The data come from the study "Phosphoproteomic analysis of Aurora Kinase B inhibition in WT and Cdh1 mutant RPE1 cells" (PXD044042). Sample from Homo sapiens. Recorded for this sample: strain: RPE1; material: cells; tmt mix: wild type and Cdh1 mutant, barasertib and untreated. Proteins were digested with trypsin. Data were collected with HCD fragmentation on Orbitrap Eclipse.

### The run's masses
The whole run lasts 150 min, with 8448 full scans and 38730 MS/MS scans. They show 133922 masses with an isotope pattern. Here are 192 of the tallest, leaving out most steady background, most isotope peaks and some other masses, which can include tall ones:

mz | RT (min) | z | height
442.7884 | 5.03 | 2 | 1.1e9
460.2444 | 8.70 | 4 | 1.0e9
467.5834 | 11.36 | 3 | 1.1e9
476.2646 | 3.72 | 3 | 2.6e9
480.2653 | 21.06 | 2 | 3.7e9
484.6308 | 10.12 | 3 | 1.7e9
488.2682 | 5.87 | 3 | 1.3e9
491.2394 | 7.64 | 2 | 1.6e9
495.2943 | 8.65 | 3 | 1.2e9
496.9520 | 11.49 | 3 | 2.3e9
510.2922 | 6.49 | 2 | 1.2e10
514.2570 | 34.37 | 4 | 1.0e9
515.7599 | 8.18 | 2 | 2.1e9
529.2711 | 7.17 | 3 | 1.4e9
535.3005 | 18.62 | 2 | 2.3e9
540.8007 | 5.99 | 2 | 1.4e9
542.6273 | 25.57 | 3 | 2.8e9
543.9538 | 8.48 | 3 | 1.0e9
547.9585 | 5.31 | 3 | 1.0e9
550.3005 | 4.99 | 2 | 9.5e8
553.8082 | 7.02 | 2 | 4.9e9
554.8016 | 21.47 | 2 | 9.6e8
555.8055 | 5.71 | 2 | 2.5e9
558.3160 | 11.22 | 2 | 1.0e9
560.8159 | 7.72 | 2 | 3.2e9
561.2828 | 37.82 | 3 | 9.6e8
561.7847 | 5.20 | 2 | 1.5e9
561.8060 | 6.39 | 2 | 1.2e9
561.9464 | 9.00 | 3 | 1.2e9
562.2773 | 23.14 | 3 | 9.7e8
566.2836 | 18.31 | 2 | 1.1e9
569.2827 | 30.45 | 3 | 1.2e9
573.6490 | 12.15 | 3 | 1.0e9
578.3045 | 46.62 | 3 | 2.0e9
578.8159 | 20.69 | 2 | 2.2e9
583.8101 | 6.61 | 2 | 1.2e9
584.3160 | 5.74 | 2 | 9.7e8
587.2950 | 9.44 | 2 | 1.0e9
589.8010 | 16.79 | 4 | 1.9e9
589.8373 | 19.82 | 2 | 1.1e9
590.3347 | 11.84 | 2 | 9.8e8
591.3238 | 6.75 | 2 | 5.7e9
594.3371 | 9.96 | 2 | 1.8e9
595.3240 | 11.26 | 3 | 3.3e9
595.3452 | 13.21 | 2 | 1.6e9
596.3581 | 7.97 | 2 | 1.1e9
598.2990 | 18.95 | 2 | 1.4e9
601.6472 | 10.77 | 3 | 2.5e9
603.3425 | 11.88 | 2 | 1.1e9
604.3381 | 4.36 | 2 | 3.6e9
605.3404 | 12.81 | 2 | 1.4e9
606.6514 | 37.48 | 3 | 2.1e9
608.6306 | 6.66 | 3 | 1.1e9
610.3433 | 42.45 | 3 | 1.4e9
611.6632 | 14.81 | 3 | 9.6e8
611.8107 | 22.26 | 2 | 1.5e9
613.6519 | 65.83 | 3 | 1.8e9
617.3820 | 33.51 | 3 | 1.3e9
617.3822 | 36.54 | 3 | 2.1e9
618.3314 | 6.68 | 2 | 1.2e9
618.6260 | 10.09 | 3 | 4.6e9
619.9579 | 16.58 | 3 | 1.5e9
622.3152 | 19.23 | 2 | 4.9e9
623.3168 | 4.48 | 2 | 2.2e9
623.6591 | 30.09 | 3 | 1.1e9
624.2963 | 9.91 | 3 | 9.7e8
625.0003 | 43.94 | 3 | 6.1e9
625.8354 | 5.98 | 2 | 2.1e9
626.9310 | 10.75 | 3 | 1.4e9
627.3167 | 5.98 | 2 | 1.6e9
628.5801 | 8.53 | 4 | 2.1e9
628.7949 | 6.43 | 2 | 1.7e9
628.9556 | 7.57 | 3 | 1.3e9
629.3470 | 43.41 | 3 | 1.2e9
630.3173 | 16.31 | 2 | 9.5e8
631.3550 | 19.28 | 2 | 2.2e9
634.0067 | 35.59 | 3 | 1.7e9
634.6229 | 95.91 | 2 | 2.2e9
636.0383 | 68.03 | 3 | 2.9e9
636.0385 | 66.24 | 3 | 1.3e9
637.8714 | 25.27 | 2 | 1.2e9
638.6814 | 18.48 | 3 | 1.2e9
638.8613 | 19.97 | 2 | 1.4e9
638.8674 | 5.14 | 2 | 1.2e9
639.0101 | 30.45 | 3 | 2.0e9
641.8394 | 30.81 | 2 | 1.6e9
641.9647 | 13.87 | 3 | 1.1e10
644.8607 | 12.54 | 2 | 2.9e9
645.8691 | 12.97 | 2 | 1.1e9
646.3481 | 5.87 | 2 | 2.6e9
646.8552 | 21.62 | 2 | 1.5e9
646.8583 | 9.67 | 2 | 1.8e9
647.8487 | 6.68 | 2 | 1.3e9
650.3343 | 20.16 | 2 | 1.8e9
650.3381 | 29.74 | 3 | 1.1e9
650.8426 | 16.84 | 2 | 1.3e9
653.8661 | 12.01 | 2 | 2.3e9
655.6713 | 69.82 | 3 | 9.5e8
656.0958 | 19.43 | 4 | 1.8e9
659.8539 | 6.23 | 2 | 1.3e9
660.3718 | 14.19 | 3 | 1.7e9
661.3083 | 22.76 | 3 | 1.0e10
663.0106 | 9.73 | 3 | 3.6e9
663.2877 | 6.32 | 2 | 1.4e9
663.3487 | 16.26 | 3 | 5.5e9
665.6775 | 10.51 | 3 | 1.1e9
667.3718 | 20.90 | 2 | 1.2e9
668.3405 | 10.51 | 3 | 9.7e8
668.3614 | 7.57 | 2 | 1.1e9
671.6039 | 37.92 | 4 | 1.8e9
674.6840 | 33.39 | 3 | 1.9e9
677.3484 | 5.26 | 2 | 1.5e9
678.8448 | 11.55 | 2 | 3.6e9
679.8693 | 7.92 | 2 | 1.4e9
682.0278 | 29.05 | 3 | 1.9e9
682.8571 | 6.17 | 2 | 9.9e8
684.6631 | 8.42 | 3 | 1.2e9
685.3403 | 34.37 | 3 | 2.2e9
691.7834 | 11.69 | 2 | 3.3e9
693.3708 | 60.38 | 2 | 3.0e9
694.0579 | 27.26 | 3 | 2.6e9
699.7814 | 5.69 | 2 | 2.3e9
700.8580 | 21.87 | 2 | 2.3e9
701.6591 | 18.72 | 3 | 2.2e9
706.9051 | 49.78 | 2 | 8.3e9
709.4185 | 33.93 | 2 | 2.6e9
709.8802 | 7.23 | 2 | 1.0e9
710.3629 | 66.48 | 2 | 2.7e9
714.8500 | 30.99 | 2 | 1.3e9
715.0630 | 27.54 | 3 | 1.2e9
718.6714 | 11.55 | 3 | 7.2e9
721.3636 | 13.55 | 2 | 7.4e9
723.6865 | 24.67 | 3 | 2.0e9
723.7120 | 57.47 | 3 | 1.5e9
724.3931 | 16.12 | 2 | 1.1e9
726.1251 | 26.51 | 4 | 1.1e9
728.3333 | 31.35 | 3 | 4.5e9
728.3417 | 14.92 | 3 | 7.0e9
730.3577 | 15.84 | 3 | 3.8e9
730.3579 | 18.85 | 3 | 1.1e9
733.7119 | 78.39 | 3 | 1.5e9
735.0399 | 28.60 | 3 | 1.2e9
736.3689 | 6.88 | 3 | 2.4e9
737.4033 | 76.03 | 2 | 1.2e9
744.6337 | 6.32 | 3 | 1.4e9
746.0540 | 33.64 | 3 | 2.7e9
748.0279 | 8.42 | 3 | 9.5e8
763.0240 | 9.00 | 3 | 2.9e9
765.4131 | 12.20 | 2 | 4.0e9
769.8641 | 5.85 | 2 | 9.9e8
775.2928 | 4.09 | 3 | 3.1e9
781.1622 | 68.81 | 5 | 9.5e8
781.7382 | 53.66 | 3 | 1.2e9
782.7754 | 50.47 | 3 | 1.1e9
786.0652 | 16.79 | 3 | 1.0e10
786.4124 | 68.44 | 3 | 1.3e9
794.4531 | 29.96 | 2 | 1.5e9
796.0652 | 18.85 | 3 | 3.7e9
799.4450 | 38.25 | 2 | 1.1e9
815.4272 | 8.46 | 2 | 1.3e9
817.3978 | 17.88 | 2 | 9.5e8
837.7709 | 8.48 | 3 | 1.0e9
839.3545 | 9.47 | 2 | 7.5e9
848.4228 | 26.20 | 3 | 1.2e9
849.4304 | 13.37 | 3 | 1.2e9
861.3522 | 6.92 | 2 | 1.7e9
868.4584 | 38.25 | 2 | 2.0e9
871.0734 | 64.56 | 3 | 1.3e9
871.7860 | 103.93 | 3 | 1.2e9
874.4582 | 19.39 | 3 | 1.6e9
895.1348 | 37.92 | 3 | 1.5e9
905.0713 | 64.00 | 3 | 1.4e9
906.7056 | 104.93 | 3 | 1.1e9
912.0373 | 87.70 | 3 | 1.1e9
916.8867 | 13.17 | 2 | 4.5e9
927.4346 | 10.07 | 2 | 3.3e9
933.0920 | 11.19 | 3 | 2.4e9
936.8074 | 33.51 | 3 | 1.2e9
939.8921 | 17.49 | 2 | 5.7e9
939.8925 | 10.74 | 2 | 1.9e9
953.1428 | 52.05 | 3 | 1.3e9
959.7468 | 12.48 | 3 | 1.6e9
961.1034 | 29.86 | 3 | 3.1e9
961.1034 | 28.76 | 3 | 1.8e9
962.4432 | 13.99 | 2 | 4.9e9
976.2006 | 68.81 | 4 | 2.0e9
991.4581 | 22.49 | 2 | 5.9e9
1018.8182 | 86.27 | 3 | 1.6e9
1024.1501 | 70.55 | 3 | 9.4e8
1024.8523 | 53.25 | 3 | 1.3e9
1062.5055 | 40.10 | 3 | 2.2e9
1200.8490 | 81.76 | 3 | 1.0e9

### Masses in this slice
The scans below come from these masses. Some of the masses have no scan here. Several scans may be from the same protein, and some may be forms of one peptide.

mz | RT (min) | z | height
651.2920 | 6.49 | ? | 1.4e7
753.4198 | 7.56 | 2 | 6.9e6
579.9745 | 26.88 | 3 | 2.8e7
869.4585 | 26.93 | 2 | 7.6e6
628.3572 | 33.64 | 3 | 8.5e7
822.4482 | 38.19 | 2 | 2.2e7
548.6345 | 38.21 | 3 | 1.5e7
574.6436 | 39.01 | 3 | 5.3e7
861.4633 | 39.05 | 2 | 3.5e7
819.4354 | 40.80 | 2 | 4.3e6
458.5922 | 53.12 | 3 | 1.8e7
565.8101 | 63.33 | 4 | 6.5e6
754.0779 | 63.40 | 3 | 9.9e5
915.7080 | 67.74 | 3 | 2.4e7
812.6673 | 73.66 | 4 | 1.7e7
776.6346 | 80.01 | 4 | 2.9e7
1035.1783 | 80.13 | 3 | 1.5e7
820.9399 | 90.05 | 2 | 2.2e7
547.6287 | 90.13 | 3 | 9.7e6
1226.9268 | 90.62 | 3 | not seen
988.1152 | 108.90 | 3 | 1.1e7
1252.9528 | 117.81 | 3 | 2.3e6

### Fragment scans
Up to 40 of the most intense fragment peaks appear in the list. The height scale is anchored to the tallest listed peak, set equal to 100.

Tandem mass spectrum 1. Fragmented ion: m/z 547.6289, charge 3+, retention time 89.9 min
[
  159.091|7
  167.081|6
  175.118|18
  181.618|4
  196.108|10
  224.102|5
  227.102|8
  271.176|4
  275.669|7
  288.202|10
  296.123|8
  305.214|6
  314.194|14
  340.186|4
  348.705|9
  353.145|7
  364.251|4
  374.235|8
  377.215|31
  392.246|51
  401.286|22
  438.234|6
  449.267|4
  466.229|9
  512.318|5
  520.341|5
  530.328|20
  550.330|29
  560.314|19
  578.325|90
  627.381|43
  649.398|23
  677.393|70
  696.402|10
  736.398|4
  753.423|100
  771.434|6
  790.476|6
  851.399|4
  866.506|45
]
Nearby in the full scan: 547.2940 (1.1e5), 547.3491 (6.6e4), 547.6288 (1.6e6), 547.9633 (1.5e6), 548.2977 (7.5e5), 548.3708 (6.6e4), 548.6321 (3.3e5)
Possible peptides:
1. (+304.21)-SWVIGS(+79.97)PEILR (prob. 99%)
From: Microtubule-associated serine/threonine-protein kinase 2 (MAST2, Q6P0Q8)
Marked peaks:
[
  159.091|7 = imm W
  167.081|6 = none
  175.118|18 = y1
  181.618|4 = none
  196.108|10 = none
  224.102|5 = none
  227.102|8 = int(PE)
  271.176|4 = y2-NH3
  275.669|7 = none
  288.202|10 = y2
  296.123|8 = none
  305.214|6 = whole tag
  314.194|14 = y5++
  340.186|4 = int(PEI)
  348.705|9 = y6-H3PO4++
  353.145|7 = none
  364.251|4 = a1
  374.235|8 = none
  377.215|31 = y7-H3PO4++
  392.246|51 = b1
  401.286|22 = y3
  438.234|6 = none
  449.267|4 = none
  466.229|9 = none
  512.318|5 = y4-H2O
  520.341|5 = none
  530.328|20 = y4
  550.330|29 = a2
  560.314|19 = b2-H2O
  578.325|90 = b2
  627.381|43 = y5
  649.398|23 = a3
  677.393|70 = b3
  696.402|10 = y6-H3PO4
  736.398|4 = none
  753.423|100 = y7-H3PO4
  771.434|6 = none
  790.476|6 = b4
  851.399|4 = y7
  866.506|45 = y8-H3PO4
]

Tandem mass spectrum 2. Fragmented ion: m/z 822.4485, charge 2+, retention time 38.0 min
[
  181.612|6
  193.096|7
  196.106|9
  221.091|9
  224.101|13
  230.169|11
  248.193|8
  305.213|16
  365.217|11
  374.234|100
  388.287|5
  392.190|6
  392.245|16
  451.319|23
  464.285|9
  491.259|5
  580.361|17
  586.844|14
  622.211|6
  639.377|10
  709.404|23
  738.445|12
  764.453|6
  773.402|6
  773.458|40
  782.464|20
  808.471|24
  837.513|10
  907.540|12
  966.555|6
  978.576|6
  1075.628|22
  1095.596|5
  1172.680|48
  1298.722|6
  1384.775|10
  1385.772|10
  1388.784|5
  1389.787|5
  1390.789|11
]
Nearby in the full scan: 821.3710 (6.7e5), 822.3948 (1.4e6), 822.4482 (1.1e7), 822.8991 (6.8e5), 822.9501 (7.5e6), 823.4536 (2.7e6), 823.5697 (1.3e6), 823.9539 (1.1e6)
Possible peptides:
1. (+304.21)-S(+79.97)PPAVVEEK(+304.21) (prob. 99%)
From: Zinc finger protein 618 (ZNF618, Q5T7W0)
Marked peaks:
[
  181.612|6 = none
  193.096|7 = none
  196.106|9 = none
  221.091|9 = none
  224.101|13 = none
  230.169|11 = none
  248.193|8 = none
  305.213|16 = whole tag
  365.217|11 = int(PPAV)
  374.234|100 = none
  388.287|5 = none
  392.190|6 = none
  392.245|16 = none
  451.319|23 = y1
  464.285|9 = int(PPAVV)
  491.259|5 = none
  580.361|17 = y2
  586.844|14 = y8++
  622.211|6 = none
  639.377|10 = b4-H3PO4
  709.404|23 = y3
  738.445|12 = b5-H3PO4
  764.453|6 = none
  773.402|6 = none
  773.458|40 = p-H3PO4++
  782.464|20 = none
  808.471|24 = y4
  837.513|10 = b6-H3PO4
  907.540|12 = y5
  966.555|6 = b7-H3PO4
  978.576|6 = y6
  1075.628|22 = y7
  1095.596|5 = b8-H3PO4
  1172.680|48 = y8
  1298.722|6 = none
  1384.775|10 = none
  1385.772|10 = none
  1388.784|5 = none
  1389.787|5 = none
  1390.789|11 = none
]

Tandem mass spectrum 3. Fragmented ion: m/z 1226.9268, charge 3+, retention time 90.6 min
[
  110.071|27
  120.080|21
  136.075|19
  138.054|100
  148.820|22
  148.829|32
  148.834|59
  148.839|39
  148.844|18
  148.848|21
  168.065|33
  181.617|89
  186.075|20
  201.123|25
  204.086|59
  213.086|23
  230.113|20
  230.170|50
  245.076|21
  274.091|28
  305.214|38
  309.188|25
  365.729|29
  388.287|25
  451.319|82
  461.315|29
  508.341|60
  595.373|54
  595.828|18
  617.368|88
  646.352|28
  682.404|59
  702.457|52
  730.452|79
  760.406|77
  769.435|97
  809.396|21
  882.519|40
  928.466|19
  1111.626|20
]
Possible peptides:
1. (+304.21)-RSS(+79.97)LPSFETLDYGDEEDIETQLSSSGK(+304.21) (prob. 55%)
2. (+304.21)-RS(+79.97)SLPSFETLDYGDEEDIETQLSSSGK(+304.21) (prob. 45%)
From: Centrosomal protein of 89 kDa (CEP89, Q96ST8)
Marked peaks (top candidate):
[
  110.071|27 = none
  120.080|21 = imm F
  136.075|19 = imm Y
  138.054|100 = none
  148.820|22 = none
  148.829|32 = none
  148.834|59 = none
  148.839|39 = none
  148.844|18 = none
  148.848|21 = none
  168.065|33 = none
  181.617|89 = none
  186.075|20 = none
  201.123|25 = int(LS)
  204.086|59 = none
  213.086|23 = none
  230.113|20 = int(TQ)
  230.170|50 = none
  245.076|21 = int(DE)
  274.091|28 = none
  305.214|38 = whole tag
  309.188|25 = b3-H3PO4++
  365.729|29 = b4-H3PO4++
  388.287|25 = none
  451.319|82 = y1
  461.315|29 = b1
  508.341|60 = y2
  595.373|54 = y3
  595.828|18 = b8-H3PO4++
  617.368|88 = b3-H3PO4
  646.352|28 = b9-H3PO4++
  682.404|59 = y4
  702.457|52 = none
  730.452|79 = b4-H3PO4
  760.406|77 = b11-H3PO4++
  769.435|97 = y5
  809.396|21 = b11++
  882.519|40 = y6
  928.466|19 = none
  1111.626|20 = y8
]

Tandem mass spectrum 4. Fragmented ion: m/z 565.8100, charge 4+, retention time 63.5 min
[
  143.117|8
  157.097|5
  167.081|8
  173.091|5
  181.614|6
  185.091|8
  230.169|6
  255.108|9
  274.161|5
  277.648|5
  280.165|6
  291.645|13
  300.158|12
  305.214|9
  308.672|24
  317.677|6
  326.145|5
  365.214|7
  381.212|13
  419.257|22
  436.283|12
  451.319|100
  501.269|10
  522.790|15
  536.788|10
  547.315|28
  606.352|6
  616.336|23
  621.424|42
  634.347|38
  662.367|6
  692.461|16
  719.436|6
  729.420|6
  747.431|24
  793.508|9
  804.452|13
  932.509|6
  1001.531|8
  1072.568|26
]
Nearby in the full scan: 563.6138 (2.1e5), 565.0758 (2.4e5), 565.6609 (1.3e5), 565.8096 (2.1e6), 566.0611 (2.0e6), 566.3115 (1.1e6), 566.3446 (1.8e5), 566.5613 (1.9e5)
Possible peptides:
1. (+304.21)-NQSLGQS(+79.97)APSLTAGLK(+304.21) (prob. 98%)
From: Microtubule-associated serine/threonine-protein kinase 2 (MAST2, Q6P0Q8)
Marked peaks:
[
  143.117|8 = none
  157.097|5 = int(PS-CO)
  167.081|8 = int(PS-H2O)
  173.091|5 = int(TA)
  181.614|6 = none
  185.091|8 = int(PS)
  230.169|6 = none
  255.108|9 = none
  274.161|5 = none
  277.648|5 = none
  280.165|6 = none
  291.645|13 = none
  300.158|12 = none
  305.214|9 = whole tag
  308.672|24 = none
  317.677|6 = none
  326.145|5 = none
  365.214|7 = none
  381.212|13 = none
  419.257|22 = b1
  436.283|12 = none
  451.319|100 = y1
  501.269|10 = none
  522.790|15 = none
  536.788|10 = none
  547.315|28 = b2
  606.352|6 = a3
  616.336|23 = b3-H2O
  621.424|42 = y3
  634.347|38 = b3
  662.367|6 = none
  692.461|16 = y4
  719.436|6 = a4
  729.420|6 = b4-H2O
  747.431|24 = b4
  793.508|9 = y5
  804.452|13 = b5
  932.509|6 = b6
  1001.531|8 = b7-H3PO4
  1072.568|26 = b8-H3PO4
]

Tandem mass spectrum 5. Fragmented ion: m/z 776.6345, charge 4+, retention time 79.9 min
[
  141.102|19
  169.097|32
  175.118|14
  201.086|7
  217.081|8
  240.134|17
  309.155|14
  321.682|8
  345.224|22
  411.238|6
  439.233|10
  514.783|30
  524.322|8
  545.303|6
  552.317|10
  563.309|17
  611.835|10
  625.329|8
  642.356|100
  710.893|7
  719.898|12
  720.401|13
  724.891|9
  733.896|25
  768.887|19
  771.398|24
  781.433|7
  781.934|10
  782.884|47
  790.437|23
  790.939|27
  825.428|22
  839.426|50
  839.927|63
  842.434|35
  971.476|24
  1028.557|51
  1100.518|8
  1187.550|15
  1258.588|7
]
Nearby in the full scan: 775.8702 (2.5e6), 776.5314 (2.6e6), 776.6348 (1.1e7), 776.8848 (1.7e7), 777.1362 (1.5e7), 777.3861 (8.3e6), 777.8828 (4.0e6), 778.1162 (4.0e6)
Possible peptides:
1. (+304.21)-WQRPSS(+79.97)PPPFLPAASEEAEPAEGLR (prob. 75%)
2. (+304.21)-WQRPS(+79.97)SPPPFLPAASEEAEPAEGLR (prob. 20%)
From: Taperin (TPRN, Q4KMQ1)
Marked peaks (top candidate):
[
  141.102|19 = int(PA-CO)
  169.097|32 = int(PA)
  175.118|14 = y1
  201.086|7 = int(EA)
  217.081|8 = int(SE)
  240.134|17 = int(PAA)
  309.155|14 = none
  321.682|8 = y6++
  345.224|22 = y3
  411.238|6 = none
  439.233|10 = int(PPPF)
  514.783|30 = b6-H3PO4++
  524.322|8 = none
  545.303|6 = y5
  552.317|10 = int(PPPFL)
  563.309|17 = b7-H3PO4++
  611.835|10 = b8-H3PO4++
  625.329|8 = y6-NH3
  642.356|100 = y6
  710.893|7 = none
  719.898|12 = none
  720.401|13 = none
  724.891|9 = none
  733.896|25 = b10-H3PO4++
  768.887|19 = none
  771.398|24 = y7
  781.433|7 = none
  781.934|10 = none
  782.884|47 = b10++
  790.437|23 = b11-H3PO4++
  790.939|27 = b11-H3PO4++ iso1
  825.428|22 = none
  839.426|50 = b11++
  839.927|63 = b11++ iso1
  842.434|35 = y8
  971.476|24 = y9
  1028.557|51 = b6-H3PO4
  1100.518|8 = y10
  1187.550|15 = y11
  1258.588|7 = y12
]

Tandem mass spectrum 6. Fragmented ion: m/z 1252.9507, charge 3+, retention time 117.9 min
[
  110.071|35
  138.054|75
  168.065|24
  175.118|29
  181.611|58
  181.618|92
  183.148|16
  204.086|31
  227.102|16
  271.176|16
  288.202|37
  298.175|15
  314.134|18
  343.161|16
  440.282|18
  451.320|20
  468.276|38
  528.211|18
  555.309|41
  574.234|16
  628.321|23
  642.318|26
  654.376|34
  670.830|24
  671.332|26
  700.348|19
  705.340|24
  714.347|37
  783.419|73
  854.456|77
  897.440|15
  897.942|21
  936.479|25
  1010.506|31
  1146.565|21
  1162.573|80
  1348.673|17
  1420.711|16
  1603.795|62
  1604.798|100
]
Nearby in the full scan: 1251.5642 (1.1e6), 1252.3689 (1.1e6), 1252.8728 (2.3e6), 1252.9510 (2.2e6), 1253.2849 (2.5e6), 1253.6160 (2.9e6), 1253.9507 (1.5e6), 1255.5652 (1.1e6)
Possible peptides:
1. (+304.21)-YSVEASS(+79.97)PGHGSPLSSLLPSASVPESMTISELR (prob. 65%)
2. (+304.21)-YSVEAS(+79.97)SPGHGSPLSSLLPSASVPESMTISELR (prob. 10%)
3. (+304.21)-YSVEASSPGHGS(+79.97)PLSSLLPSASVPESMTISELR (prob. 10%)
4. something unlisted (prob. 15%)
From: Sorting nexin-29 (SNX29, Q8TEQ0)
Marked peaks (top candidate):
[
  110.071|35 = imm H
  138.054|75 = none
  168.065|24 = none
  175.118|29 = y1
  181.611|58 = none
  181.618|92 = none
  183.148|16 = none
  204.086|31 = none
  227.102|16 = int(PE)
  271.176|16 = y2-NH3
  288.202|37 = y2
  298.175|15 = int(SPL)
  314.134|18 = int(PES)
  343.161|16 = int(PSAS)
  440.282|18 = a1
  451.320|20 = none
  468.276|38 = b1
  528.211|18 = none
  555.309|41 = b2
  574.234|16 = none
  628.321|23 = none
  642.318|26 = none
  654.376|34 = b3
  670.830|24 = none
  671.332|26 = none
  700.348|19 = none
  705.340|24 = none
  714.347|37 = none
  783.419|73 = b4
  854.456|77 = b5
  897.440|15 = none
  897.942|21 = none
  936.479|25 = y8
  1010.506|31 = b7-H3PO4
  1146.565|21 = none
  1162.573|80 = y10
  1348.673|17 = y12
  1420.711|16 = none
  1603.795|62 = y15
  1604.798|100 = y15 iso1
]

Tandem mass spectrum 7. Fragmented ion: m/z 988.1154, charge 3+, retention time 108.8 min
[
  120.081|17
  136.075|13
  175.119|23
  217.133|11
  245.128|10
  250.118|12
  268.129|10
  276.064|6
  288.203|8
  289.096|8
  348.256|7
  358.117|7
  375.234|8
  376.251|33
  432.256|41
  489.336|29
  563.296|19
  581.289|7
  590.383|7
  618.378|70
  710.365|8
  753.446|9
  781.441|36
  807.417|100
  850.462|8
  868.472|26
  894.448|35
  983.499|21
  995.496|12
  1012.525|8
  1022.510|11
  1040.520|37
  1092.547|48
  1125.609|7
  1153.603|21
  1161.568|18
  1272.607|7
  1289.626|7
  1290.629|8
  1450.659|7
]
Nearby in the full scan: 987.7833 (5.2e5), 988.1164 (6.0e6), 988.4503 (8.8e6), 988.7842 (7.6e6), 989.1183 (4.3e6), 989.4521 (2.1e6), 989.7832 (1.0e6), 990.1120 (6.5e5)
Possible peptides: no reliable match

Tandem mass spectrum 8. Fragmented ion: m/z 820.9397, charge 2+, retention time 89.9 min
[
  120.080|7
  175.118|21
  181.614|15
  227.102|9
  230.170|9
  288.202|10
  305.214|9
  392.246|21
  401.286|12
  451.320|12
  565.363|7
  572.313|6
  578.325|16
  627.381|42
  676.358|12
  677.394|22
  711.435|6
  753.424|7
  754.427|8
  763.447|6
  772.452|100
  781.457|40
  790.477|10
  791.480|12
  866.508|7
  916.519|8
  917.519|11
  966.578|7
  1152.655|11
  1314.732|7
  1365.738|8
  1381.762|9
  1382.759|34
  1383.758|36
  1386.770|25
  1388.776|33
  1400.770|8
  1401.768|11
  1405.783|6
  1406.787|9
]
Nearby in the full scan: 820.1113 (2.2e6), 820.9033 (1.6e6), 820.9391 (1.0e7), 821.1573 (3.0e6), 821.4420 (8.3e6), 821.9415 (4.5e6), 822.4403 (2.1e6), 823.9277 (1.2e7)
Same neutral mass as scan 1, at another charge and at about the same time. Recurring here: that scan's b1, b2, b3, b4, y1, y2, y3 and y5.
Possible peptides:
1. (+304.21)-SWVIGS(+79.97)PEILR (prob. 99%)
From: Microtubule-associated serine/threonine-protein kinase 2 (MAST2, Q6P0Q8)
Marked peaks:
[
  120.080|7 = none
  175.118|21 = y1
  181.614|15 = none
  227.102|9 = none
  230.170|9 = none
  288.202|10 = y2
  305.214|9 = whole tag
  392.246|21 = b1
  401.286|12 = y3
  451.320|12 = none
  565.363|7 = none
  572.313|6 = none
  578.325|16 = b2
  627.381|42 = y5
  676.358|12 = none
  677.394|22 = b3
  711.435|6 = none
  753.424|7 = y7-H3PO4
  754.427|8 = none
  763.447|6 = none
  772.452|100 = none
  781.457|40 = none
  790.477|10 = b4
  791.480|12 = none
  866.508|7 = y8-H3PO4
  916.519|8 = b6-H3PO4
  917.519|11 = none
  966.578|7 = none
  1152.655|11 = none
  1314.732|7 = none
  1365.738|8 = none
  1381.762|9 = none
  1382.759|34 = none
  1383.758|36 = none
  1386.770|25 = none
  1388.776|33 = none
  1400.770|8 = none
  1401.768|11 = none
  1405.783|6 = none
  1406.787|9 = none
]

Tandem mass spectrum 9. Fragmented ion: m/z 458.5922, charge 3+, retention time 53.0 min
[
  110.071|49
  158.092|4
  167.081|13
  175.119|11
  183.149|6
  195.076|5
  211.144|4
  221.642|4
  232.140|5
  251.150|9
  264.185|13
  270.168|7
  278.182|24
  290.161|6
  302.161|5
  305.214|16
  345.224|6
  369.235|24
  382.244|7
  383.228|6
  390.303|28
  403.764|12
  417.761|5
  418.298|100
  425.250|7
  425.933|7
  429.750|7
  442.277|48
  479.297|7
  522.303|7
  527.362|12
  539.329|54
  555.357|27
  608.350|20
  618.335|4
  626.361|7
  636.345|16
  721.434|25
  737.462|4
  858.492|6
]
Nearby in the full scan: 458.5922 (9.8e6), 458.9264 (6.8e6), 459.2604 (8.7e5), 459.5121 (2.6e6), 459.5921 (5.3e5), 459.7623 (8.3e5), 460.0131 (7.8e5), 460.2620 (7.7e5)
Possible peptides:
1. (+304.21)-LHLS(+79.97)PPLGR (prob. 99%)
From: Microtubule-associated serine/threonine-protein kinase 2 (MAST2, Q6P0Q8)
Marked peaks:
[
  110.071|49 = imm H
  158.092|4 = y1-NH3
  167.081|13 = none
  175.119|11 = y1
  183.149|6 = int(PL-CO)
  195.076|5 = none
  211.144|4 = int(PL)
  221.642|4 = y4++
  232.140|5 = y2
  251.150|9 = int(HL)
  264.185|13 = none
  270.168|7 = y5++
  278.182|24 = b2++
  290.161|6 = none
  302.161|5 = none
  305.214|16 = whole tag
  345.224|6 = y3
  369.235|24 = b4-H3PO4++
  382.244|7 = none
  383.228|6 = none
  390.303|28 = a1
  403.764|12 = none
  417.761|5 = b5-H3PO4++
  418.298|100 = b1
  425.250|7 = y4-NH3
  425.933|7 = p-H3PO4+++
  429.750|7 = y8-H3PO4++
  442.277|48 = y4
  479.297|7 = none
  522.303|7 = y5-NH3
  527.362|12 = a2
  539.329|54 = y5
  555.357|27 = b2
  608.350|20 = y6-H3PO4
  618.335|4 = none
  626.361|7 = none
  636.345|16 = none
  721.434|25 = y7-H3PO4
  737.462|4 = b4-H3PO4
  858.492|6 = y8-H3PO4
]

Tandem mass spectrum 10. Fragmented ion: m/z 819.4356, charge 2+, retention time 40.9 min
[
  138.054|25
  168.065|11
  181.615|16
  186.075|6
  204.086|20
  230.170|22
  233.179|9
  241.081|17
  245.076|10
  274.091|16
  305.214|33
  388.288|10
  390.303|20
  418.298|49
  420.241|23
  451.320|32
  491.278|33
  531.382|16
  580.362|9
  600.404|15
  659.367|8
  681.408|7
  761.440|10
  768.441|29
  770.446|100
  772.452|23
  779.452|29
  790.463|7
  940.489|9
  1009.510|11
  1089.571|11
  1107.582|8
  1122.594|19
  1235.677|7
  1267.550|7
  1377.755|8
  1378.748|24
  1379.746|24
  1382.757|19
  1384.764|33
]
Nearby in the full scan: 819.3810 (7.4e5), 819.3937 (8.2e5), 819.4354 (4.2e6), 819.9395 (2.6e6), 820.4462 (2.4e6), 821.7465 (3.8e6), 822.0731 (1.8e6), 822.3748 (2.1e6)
Possible peptides:
1. (+304.21)-LLS(+79.97)GDSTEK(+304.21) (prob. 99%)
From: Microtubule-associated serine/threonine-protein kinase 2 (MAST2, Q6P0Q8)
Marked peaks:
[
  138.054|25 = none
  168.065|11 = none
  181.615|16 = none
  186.075|6 = none
  204.086|20 = none
  230.170|22 = none
  233.179|9 = none
  241.081|17 = none
  245.076|10 = none
  274.091|16 = none
  305.214|33 = whole tag
  388.288|10 = none
  390.303|20 = a1
  418.298|49 = b1
  420.241|23 = none
  451.320|32 = y1
  491.278|33 = none
  531.382|16 = b2
  580.362|9 = y2
  600.404|15 = b3-H3PO4
  659.367|8 = none
  681.408|7 = y3
  761.440|10 = none
  768.441|29 = y4
  770.446|100 = p-H3PO4++
  772.452|23 = b5-H3PO4
  779.452|29 = none
  790.463|7 = none
  940.489|9 = y6
  1009.510|11 = y7-H3PO4
  1089.571|11 = b8-H3PO4
  1107.582|8 = none
  1122.594|19 = y8-H3PO4
  1235.677|7 = none
  1267.550|7 = none
  1377.755|8 = none
  1378.748|24 = none
  1379.746|24 = none
  1382.757|19 = none
  1384.764|33 = none
]

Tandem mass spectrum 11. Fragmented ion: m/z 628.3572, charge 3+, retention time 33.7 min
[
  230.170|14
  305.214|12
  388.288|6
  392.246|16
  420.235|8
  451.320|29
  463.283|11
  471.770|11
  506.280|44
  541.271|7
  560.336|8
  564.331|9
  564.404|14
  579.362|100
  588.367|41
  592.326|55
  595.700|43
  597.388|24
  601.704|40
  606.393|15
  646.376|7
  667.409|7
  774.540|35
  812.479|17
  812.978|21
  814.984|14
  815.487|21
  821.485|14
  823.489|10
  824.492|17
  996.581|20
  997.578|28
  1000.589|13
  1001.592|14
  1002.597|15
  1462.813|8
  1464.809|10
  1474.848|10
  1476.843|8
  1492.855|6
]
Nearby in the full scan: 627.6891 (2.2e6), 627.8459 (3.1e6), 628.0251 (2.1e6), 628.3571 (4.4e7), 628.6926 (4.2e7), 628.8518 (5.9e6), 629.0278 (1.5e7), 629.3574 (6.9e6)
Possible peptides:
1. (+304.21)-SAEPPRS(+79.97)PLLK(+304.21) (prob. 99%)
From: Microtubule-associated serine/threonine-protein kinase 2 (MAST2, Q6P0Q8) (or a close relative)
Marked peaks:
[
  230.170|14 = none
  305.214|12 = whole tag
  388.288|6 = none
  392.246|16 = b1
  420.235|8 = none
  451.320|29 = y1
  463.283|11 = b2
  471.770|11 = b6++
  506.280|44 = b7-H3PO4++
  541.271|7 = none
  560.336|8 = none
  564.331|9 = a3
  564.404|14 = y2
  579.362|100 = none
  588.367|41 = none
  592.326|55 = b3
  595.700|43 = p-H3PO4+++
  597.388|24 = y8-H3PO4++
  601.704|40 = none
  606.393|15 = none
  646.376|7 = y8++
  667.409|7 = none
  774.540|35 = y4
  812.479|17 = none
  812.978|21 = none
  814.984|14 = none
  815.487|21 = none
  821.485|14 = none
  823.489|10 = none
  824.492|17 = none
  996.581|20 = none
  997.578|28 = none
  1000.589|13 = none
  1001.592|14 = none
  1002.597|15 = none
  1462.813|8 = none
  1464.809|10 = none
  1474.848|10 = none
  1476.843|8 = none
  1492.855|6 = none
]

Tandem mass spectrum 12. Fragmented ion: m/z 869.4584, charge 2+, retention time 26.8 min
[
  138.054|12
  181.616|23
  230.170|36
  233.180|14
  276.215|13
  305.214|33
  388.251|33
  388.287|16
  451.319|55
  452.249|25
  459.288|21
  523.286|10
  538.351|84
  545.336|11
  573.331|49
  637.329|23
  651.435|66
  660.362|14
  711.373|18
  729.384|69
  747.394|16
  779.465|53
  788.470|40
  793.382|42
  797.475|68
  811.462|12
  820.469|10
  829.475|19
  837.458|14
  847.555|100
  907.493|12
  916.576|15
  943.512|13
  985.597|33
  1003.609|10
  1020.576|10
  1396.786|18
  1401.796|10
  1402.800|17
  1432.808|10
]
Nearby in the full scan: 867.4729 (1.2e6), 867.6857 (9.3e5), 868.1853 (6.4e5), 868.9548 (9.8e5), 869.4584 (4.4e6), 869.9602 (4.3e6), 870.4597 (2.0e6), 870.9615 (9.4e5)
Possible peptides:
1. (+304.21)-M(+15.99)ANSS(+79.97)PVLSK(+304.21) (prob. 90%)
2. (+304.21)-M(+15.99)ANS(+79.97)SPVLSK(+304.21) (prob. 5%)
From: Pre-mRNA-splicing factor CWC25 homolog (CWC25, Q9NXE8)
Marked peaks (top candidate):
[
  138.054|12 = none
  181.616|23 = none
  230.170|36 = none
  233.180|14 = none
  276.215|13 = none
  305.214|33 = whole tag
  388.251|33 = none
  388.287|16 = none
  451.319|55 = y1
  452.249|25 = b1
  459.288|21 = b2-CH4SO
  523.286|10 = b2
  538.351|84 = y2
  545.336|11 = none
  573.331|49 = b3-CH4SO
  637.329|23 = b3
  651.435|66 = y3
  660.362|14 = b4-CH4SO
  711.373|18 = none
  729.384|69 = none
  747.394|16 = none
  779.465|53 = none
  788.470|40 = none
  793.382|42 = b5-H3PO4
  797.475|68 = none
  811.462|12 = none
  820.469|10 = p-H3PO4++
  829.475|19 = none
  837.458|14 = p-CH4SO++
  847.555|100 = y5
  907.493|12 = none
  916.576|15 = y6-H3PO4
  943.512|13 = none
  985.597|33 = none
  1003.609|10 = y7-H3PO4
  1020.576|10 = none
  1396.786|18 = none
  1401.796|10 = none
  1402.800|17 = none
  1432.808|10 = none
]

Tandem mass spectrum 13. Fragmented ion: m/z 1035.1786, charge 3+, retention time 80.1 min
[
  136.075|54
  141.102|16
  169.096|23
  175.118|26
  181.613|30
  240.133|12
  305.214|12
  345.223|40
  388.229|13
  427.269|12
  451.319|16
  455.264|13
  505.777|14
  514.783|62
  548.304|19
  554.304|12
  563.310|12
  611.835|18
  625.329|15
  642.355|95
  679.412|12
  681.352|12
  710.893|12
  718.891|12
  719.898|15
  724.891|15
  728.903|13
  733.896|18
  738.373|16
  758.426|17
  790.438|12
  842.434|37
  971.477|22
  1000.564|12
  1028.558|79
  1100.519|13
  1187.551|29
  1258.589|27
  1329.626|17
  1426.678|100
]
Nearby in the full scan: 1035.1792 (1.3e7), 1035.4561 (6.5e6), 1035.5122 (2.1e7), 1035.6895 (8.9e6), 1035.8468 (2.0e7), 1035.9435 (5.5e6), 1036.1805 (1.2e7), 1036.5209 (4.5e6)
Possible peptides:
1. (+304.21)-WQRPSS(+79.97)PPPFLPAASEEAEPAEGLR (prob. 90%)
2. (+304.21)-WQRPS(+79.97)SPPPFLPAASEEAEPAEGLR (prob. 10%)
From: Taperin (TPRN, Q4KMQ1)
Marked peaks (top candidate):
[
  136.075|54 = none
  141.102|16 = int(PA-CO)
  169.096|23 = int(PA)
  175.118|26 = y1
  181.613|30 = none
  240.133|12 = int(PAA)
  305.214|12 = whole tag
  345.223|40 = y3
  388.229|13 = b3++
  427.269|12 = none
  451.319|16 = none
  455.264|13 = int(PPFL)
  505.777|14 = none
  514.783|62 = b6-H3PO4++
  548.304|19 = none
  554.304|12 = none
  563.310|12 = b7-H3PO4++
  611.835|18 = b8-H3PO4++
  625.329|15 = y6-NH3
  642.355|95 = y6
  679.412|12 = none
  681.352|12 = none
  710.893|12 = none
  718.891|12 = none
  719.898|15 = none
  724.891|15 = none
  728.903|13 = none
  733.896|18 = b10-H3PO4++
  738.373|16 = none
  758.426|17 = b3-NH3
  790.438|12 = b11-H3PO4++
  842.434|37 = y8
  971.477|22 = y9
  1000.564|12 = none
  1028.558|79 = b6-H3PO4
  1100.519|13 = y10
  1187.551|29 = y11
  1258.589|27 = y12
  1329.626|17 = y13
  1426.678|100 = y14
]

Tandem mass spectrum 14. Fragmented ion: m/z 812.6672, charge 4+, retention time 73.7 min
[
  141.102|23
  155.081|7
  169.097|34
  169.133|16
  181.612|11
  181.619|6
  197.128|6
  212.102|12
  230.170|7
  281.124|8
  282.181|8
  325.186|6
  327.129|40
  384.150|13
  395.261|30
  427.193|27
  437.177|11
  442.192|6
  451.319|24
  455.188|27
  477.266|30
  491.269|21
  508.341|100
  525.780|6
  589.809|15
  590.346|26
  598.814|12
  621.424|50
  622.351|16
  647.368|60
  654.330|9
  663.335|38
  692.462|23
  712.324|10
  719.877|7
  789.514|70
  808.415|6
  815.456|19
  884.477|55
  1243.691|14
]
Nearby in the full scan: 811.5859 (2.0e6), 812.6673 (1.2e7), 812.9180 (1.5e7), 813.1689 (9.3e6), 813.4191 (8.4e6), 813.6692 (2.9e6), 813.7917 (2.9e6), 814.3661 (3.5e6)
Possible peptides:
1. (+304.21)-GDLGPAS(+79.97)PSQELGSQPVPGGDGAPALGK(+304.21) (prob. 90%)
From: Taperin (TPRN, Q4KMQ1)
Marked peaks:
[
  141.102|23 = int(PA-CO)
  155.081|7 = int(GP)
  169.097|34 = int(PA)
  169.133|16 = int(PV-CO)
  181.612|11 = none
  181.619|6 = none
  197.128|6 = int(PV)
  212.102|12 = int(PGG)
  230.170|7 = none
  281.124|8 = none
  282.181|8 = int(PAL)
  325.186|6 = int(QPV)
  327.129|40 = int(PGGD)
  384.150|13 = int(PGGDG)
  395.261|30 = y5++
  427.193|27 = none
  437.177|11 = none
  442.192|6 = int(PSQE)
  451.319|24 = y1
  455.188|27 = int(PGGDGA)
  477.266|30 = b2
  491.269|21 = none
  508.341|100 = y2
  525.780|6 = none
  589.809|15 = none
  590.346|26 = b3
  598.814|12 = none
  621.424|50 = y3
  622.351|16 = y11++
  647.368|60 = b4
  654.330|9 = none
  663.335|38 = none
  692.462|23 = y4
  712.324|10 = none
  719.877|7 = none
  789.514|70 = y5
  808.415|6 = p-NH3++++
  815.456|19 = b6
  884.477|55 = b7-H3PO4
  1243.691|14 = y11
]

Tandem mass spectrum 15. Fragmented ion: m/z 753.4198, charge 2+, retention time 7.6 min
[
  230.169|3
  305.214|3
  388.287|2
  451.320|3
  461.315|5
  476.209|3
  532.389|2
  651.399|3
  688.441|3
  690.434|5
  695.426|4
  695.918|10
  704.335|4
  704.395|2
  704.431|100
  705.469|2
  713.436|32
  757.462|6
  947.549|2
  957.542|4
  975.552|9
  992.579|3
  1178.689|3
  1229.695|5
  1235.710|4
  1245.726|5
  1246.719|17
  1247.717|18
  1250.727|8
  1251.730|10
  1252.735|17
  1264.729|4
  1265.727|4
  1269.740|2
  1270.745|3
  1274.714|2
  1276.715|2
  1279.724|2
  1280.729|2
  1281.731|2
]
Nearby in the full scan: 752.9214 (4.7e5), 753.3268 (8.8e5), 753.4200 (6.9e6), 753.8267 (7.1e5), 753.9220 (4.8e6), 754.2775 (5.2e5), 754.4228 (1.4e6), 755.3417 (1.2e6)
Possible peptides:
1. (+304.21)-RVQS(+79.97)AEK(+304.21) (prob. 98%)
From: Microtubule-associated serine/threonine-protein kinase 2 (MAST2, Q6P0Q8) (or a close relative)
Marked peaks:
[
  230.169|3 = none
  305.214|3 = whole tag
  388.287|2 = none
  451.320|3 = y1
  461.315|5 = b1
  476.209|3 = none
  532.389|2 = a2
  651.399|3 = y3
  688.441|3 = b3
  690.434|5 = none
  695.426|4 = none
  695.918|10 = none
  704.335|4 = none
  704.395|2 = none
  704.431|100 = p-H3PO4++
  705.469|2 = none
  713.436|32 = none
  757.462|6 = b4-H3PO4
  947.549|2 = y6-H3PO4
  957.542|4 = b6-H3PO4
  975.552|9 = none
  992.579|3 = none
  1178.689|3 = none
  1229.695|5 = none
  1235.710|4 = none
  1245.726|5 = none
  1246.719|17 = none
  1247.717|18 = none
  1250.727|8 = none
  1251.730|10 = none
  1252.735|17 = none
  1264.729|4 = none
  1265.727|4 = none
  1269.740|2 = none
  1270.745|3 = none
  1274.714|2 = none
  1276.715|2 = none
  1279.724|2 = none
  1280.729|2 = none
  1281.731|2 = none
]

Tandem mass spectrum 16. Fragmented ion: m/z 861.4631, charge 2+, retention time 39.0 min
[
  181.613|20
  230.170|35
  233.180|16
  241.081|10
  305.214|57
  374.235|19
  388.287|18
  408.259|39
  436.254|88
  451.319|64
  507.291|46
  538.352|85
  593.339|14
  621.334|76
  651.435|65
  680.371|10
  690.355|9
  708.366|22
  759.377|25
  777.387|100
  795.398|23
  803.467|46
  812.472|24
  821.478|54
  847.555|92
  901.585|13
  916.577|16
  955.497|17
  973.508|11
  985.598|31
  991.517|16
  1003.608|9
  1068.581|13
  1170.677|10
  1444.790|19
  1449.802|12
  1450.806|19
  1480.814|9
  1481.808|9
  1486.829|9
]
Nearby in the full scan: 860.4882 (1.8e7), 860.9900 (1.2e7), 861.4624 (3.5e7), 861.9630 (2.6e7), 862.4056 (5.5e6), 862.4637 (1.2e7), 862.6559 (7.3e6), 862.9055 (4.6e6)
Against scan 12, the neutral mass is about 15.99 Da lighter. Recurring here: scan 12's y1, y2, y3 and y5. Shifted by that mass: scan 12's b1 to 436.25, b2 to 507.29, b3 to 621.33.
Possible peptides:
1. (+304.21)-MANSS(+79.97)PVLSK(+304.21) (prob. 99%)
From: Pre-mRNA-splicing factor CWC25 homolog (CWC25, Q9NXE8)
Marked peaks:
[
  181.613|20 = none
  230.170|35 = none
  233.180|16 = none
  241.081|10 = none
  305.214|57 = whole tag
  374.235|19 = none
  388.287|18 = none
  408.259|39 = a1
  436.254|88 = b1
  451.319|64 = y1
  507.291|46 = b2
  538.352|85 = y2
  593.339|14 = a3
  621.334|76 = b3
  651.435|65 = y3
  680.371|10 = a4
  690.355|9 = b4-H2O
  708.366|22 = b4
  759.377|25 = none
  777.387|100 = b5-H3PO4
  795.398|23 = none
  803.467|46 = none
  812.472|24 = p-H3PO4++
  821.478|54 = none
  847.555|92 = y5
  901.585|13 = none
  916.577|16 = y6-H3PO4
  955.497|17 = none
  973.508|11 = b7-H3PO4
  985.598|31 = none
  991.517|16 = none
  1003.608|9 = y7-H3PO4
  1068.581|13 = none
  1170.677|10 = none
  1444.790|19 = none
  1449.802|12 = none
  1450.806|19 = none
  1480.814|9 = none
  1481.808|9 = none
  1486.829|9 = none
]

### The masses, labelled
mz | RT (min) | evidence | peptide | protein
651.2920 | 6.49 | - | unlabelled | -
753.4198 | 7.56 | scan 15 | (+304.21)-RVQS(+79.97)AEK(+304.21) | MAST2 (or a close relative)
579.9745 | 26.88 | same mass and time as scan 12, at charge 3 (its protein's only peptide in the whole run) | (+304.21)-M(+15.99)ANSS(+79.97)PVLSK(+304.21) (site uncertain) | CWC25 (rests on one peptide)
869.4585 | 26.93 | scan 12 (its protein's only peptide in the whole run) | (+304.21)-M(+15.99)ANSS(+79.97)PVLSK(+304.21) (site uncertain) | CWC25 (rests on one peptide)
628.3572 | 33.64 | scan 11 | (+304.21)-SAEPPRS(+79.97)PLLK(+304.21) | MAST2 (or a close relative)
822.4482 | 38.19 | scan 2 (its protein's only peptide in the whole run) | (+304.21)-S(+79.97)PPAVVEEK(+304.21) | ZNF618 (rests on one peptide)
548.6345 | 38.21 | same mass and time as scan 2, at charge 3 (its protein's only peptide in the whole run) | (+304.21)-S(+79.97)PPAVVEEK(+304.21) | ZNF618 (rests on one peptide)
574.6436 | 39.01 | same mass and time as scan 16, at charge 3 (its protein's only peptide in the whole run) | (+304.21)-MANSS(+79.97)PVLSK(+304.21) | CWC25 (rests on one peptide)
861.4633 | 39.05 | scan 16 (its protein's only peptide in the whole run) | (+304.21)-MANSS(+79.97)PVLSK(+304.21) | CWC25 (rests on one peptide)
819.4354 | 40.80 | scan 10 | (+304.21)-LLS(+79.97)GDSTEK(+304.21) | MAST2
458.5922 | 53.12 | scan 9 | (+304.21)-LHLS(+79.97)PPLGR | MAST2
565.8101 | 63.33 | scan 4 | (+304.21)-NQSLGQS(+79.97)APSLTAGLK(+304.21) | MAST2
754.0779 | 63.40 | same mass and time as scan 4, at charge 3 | (+304.21)-NQSLGQS(+79.97)APSLTAGLK(+304.21) | MAST2
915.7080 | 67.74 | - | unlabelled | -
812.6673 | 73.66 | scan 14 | (+304.21)-GDLGPAS(+79.97)PSQELGSQPVPGGDGAPALGK(+304.21) | TPRN
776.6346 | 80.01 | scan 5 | (+304.21)-WQRPSS(+79.97)PPPFLPAASEEAEPAEGLR (site uncertain) | TPRN
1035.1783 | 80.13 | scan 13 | (+304.21)-WQRPSS(+79.97)PPPFLPAASEEAEPAEGLR (site uncertain) | TPRN
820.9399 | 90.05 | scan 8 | (+304.21)-SWVIGS(+79.97)PEILR | MAST2
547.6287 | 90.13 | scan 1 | (+304.21)-SWVIGS(+79.97)PEILR | MAST2
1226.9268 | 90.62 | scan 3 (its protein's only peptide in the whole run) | (+304.21)-RSS(+79.97)LPSFETLDYGDEEDIETQLSSSGK(+304.21) (site uncertain) | CEP89 (rests on one peptide)
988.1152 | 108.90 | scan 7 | unlabelled | -
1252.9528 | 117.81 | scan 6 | (+304.21)-YSVEASS(+79.97)PGHGSPLSSLLPSASVPESMTISELR (site uncertain) | SNX29

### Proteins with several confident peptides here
- Scans 1, 4, 8, 9, 10, 11 and 15: 6 peptides of Microtubule-associated serine/threonine-protein kinase 2 (MAST2, Q6P0Q8). These scans cover residues 142-157, 895-905, 1030-1038, 1378-1386 and 1393-1410 of its 1798 residues. 2 of the peptides could also come from a close relative.
- Scans 5, 13 and 14: 2 peptides of Taperin (TPRN, Q4KMQ1). These scans cover residues 356-383 and 413-437 of its 711 residues.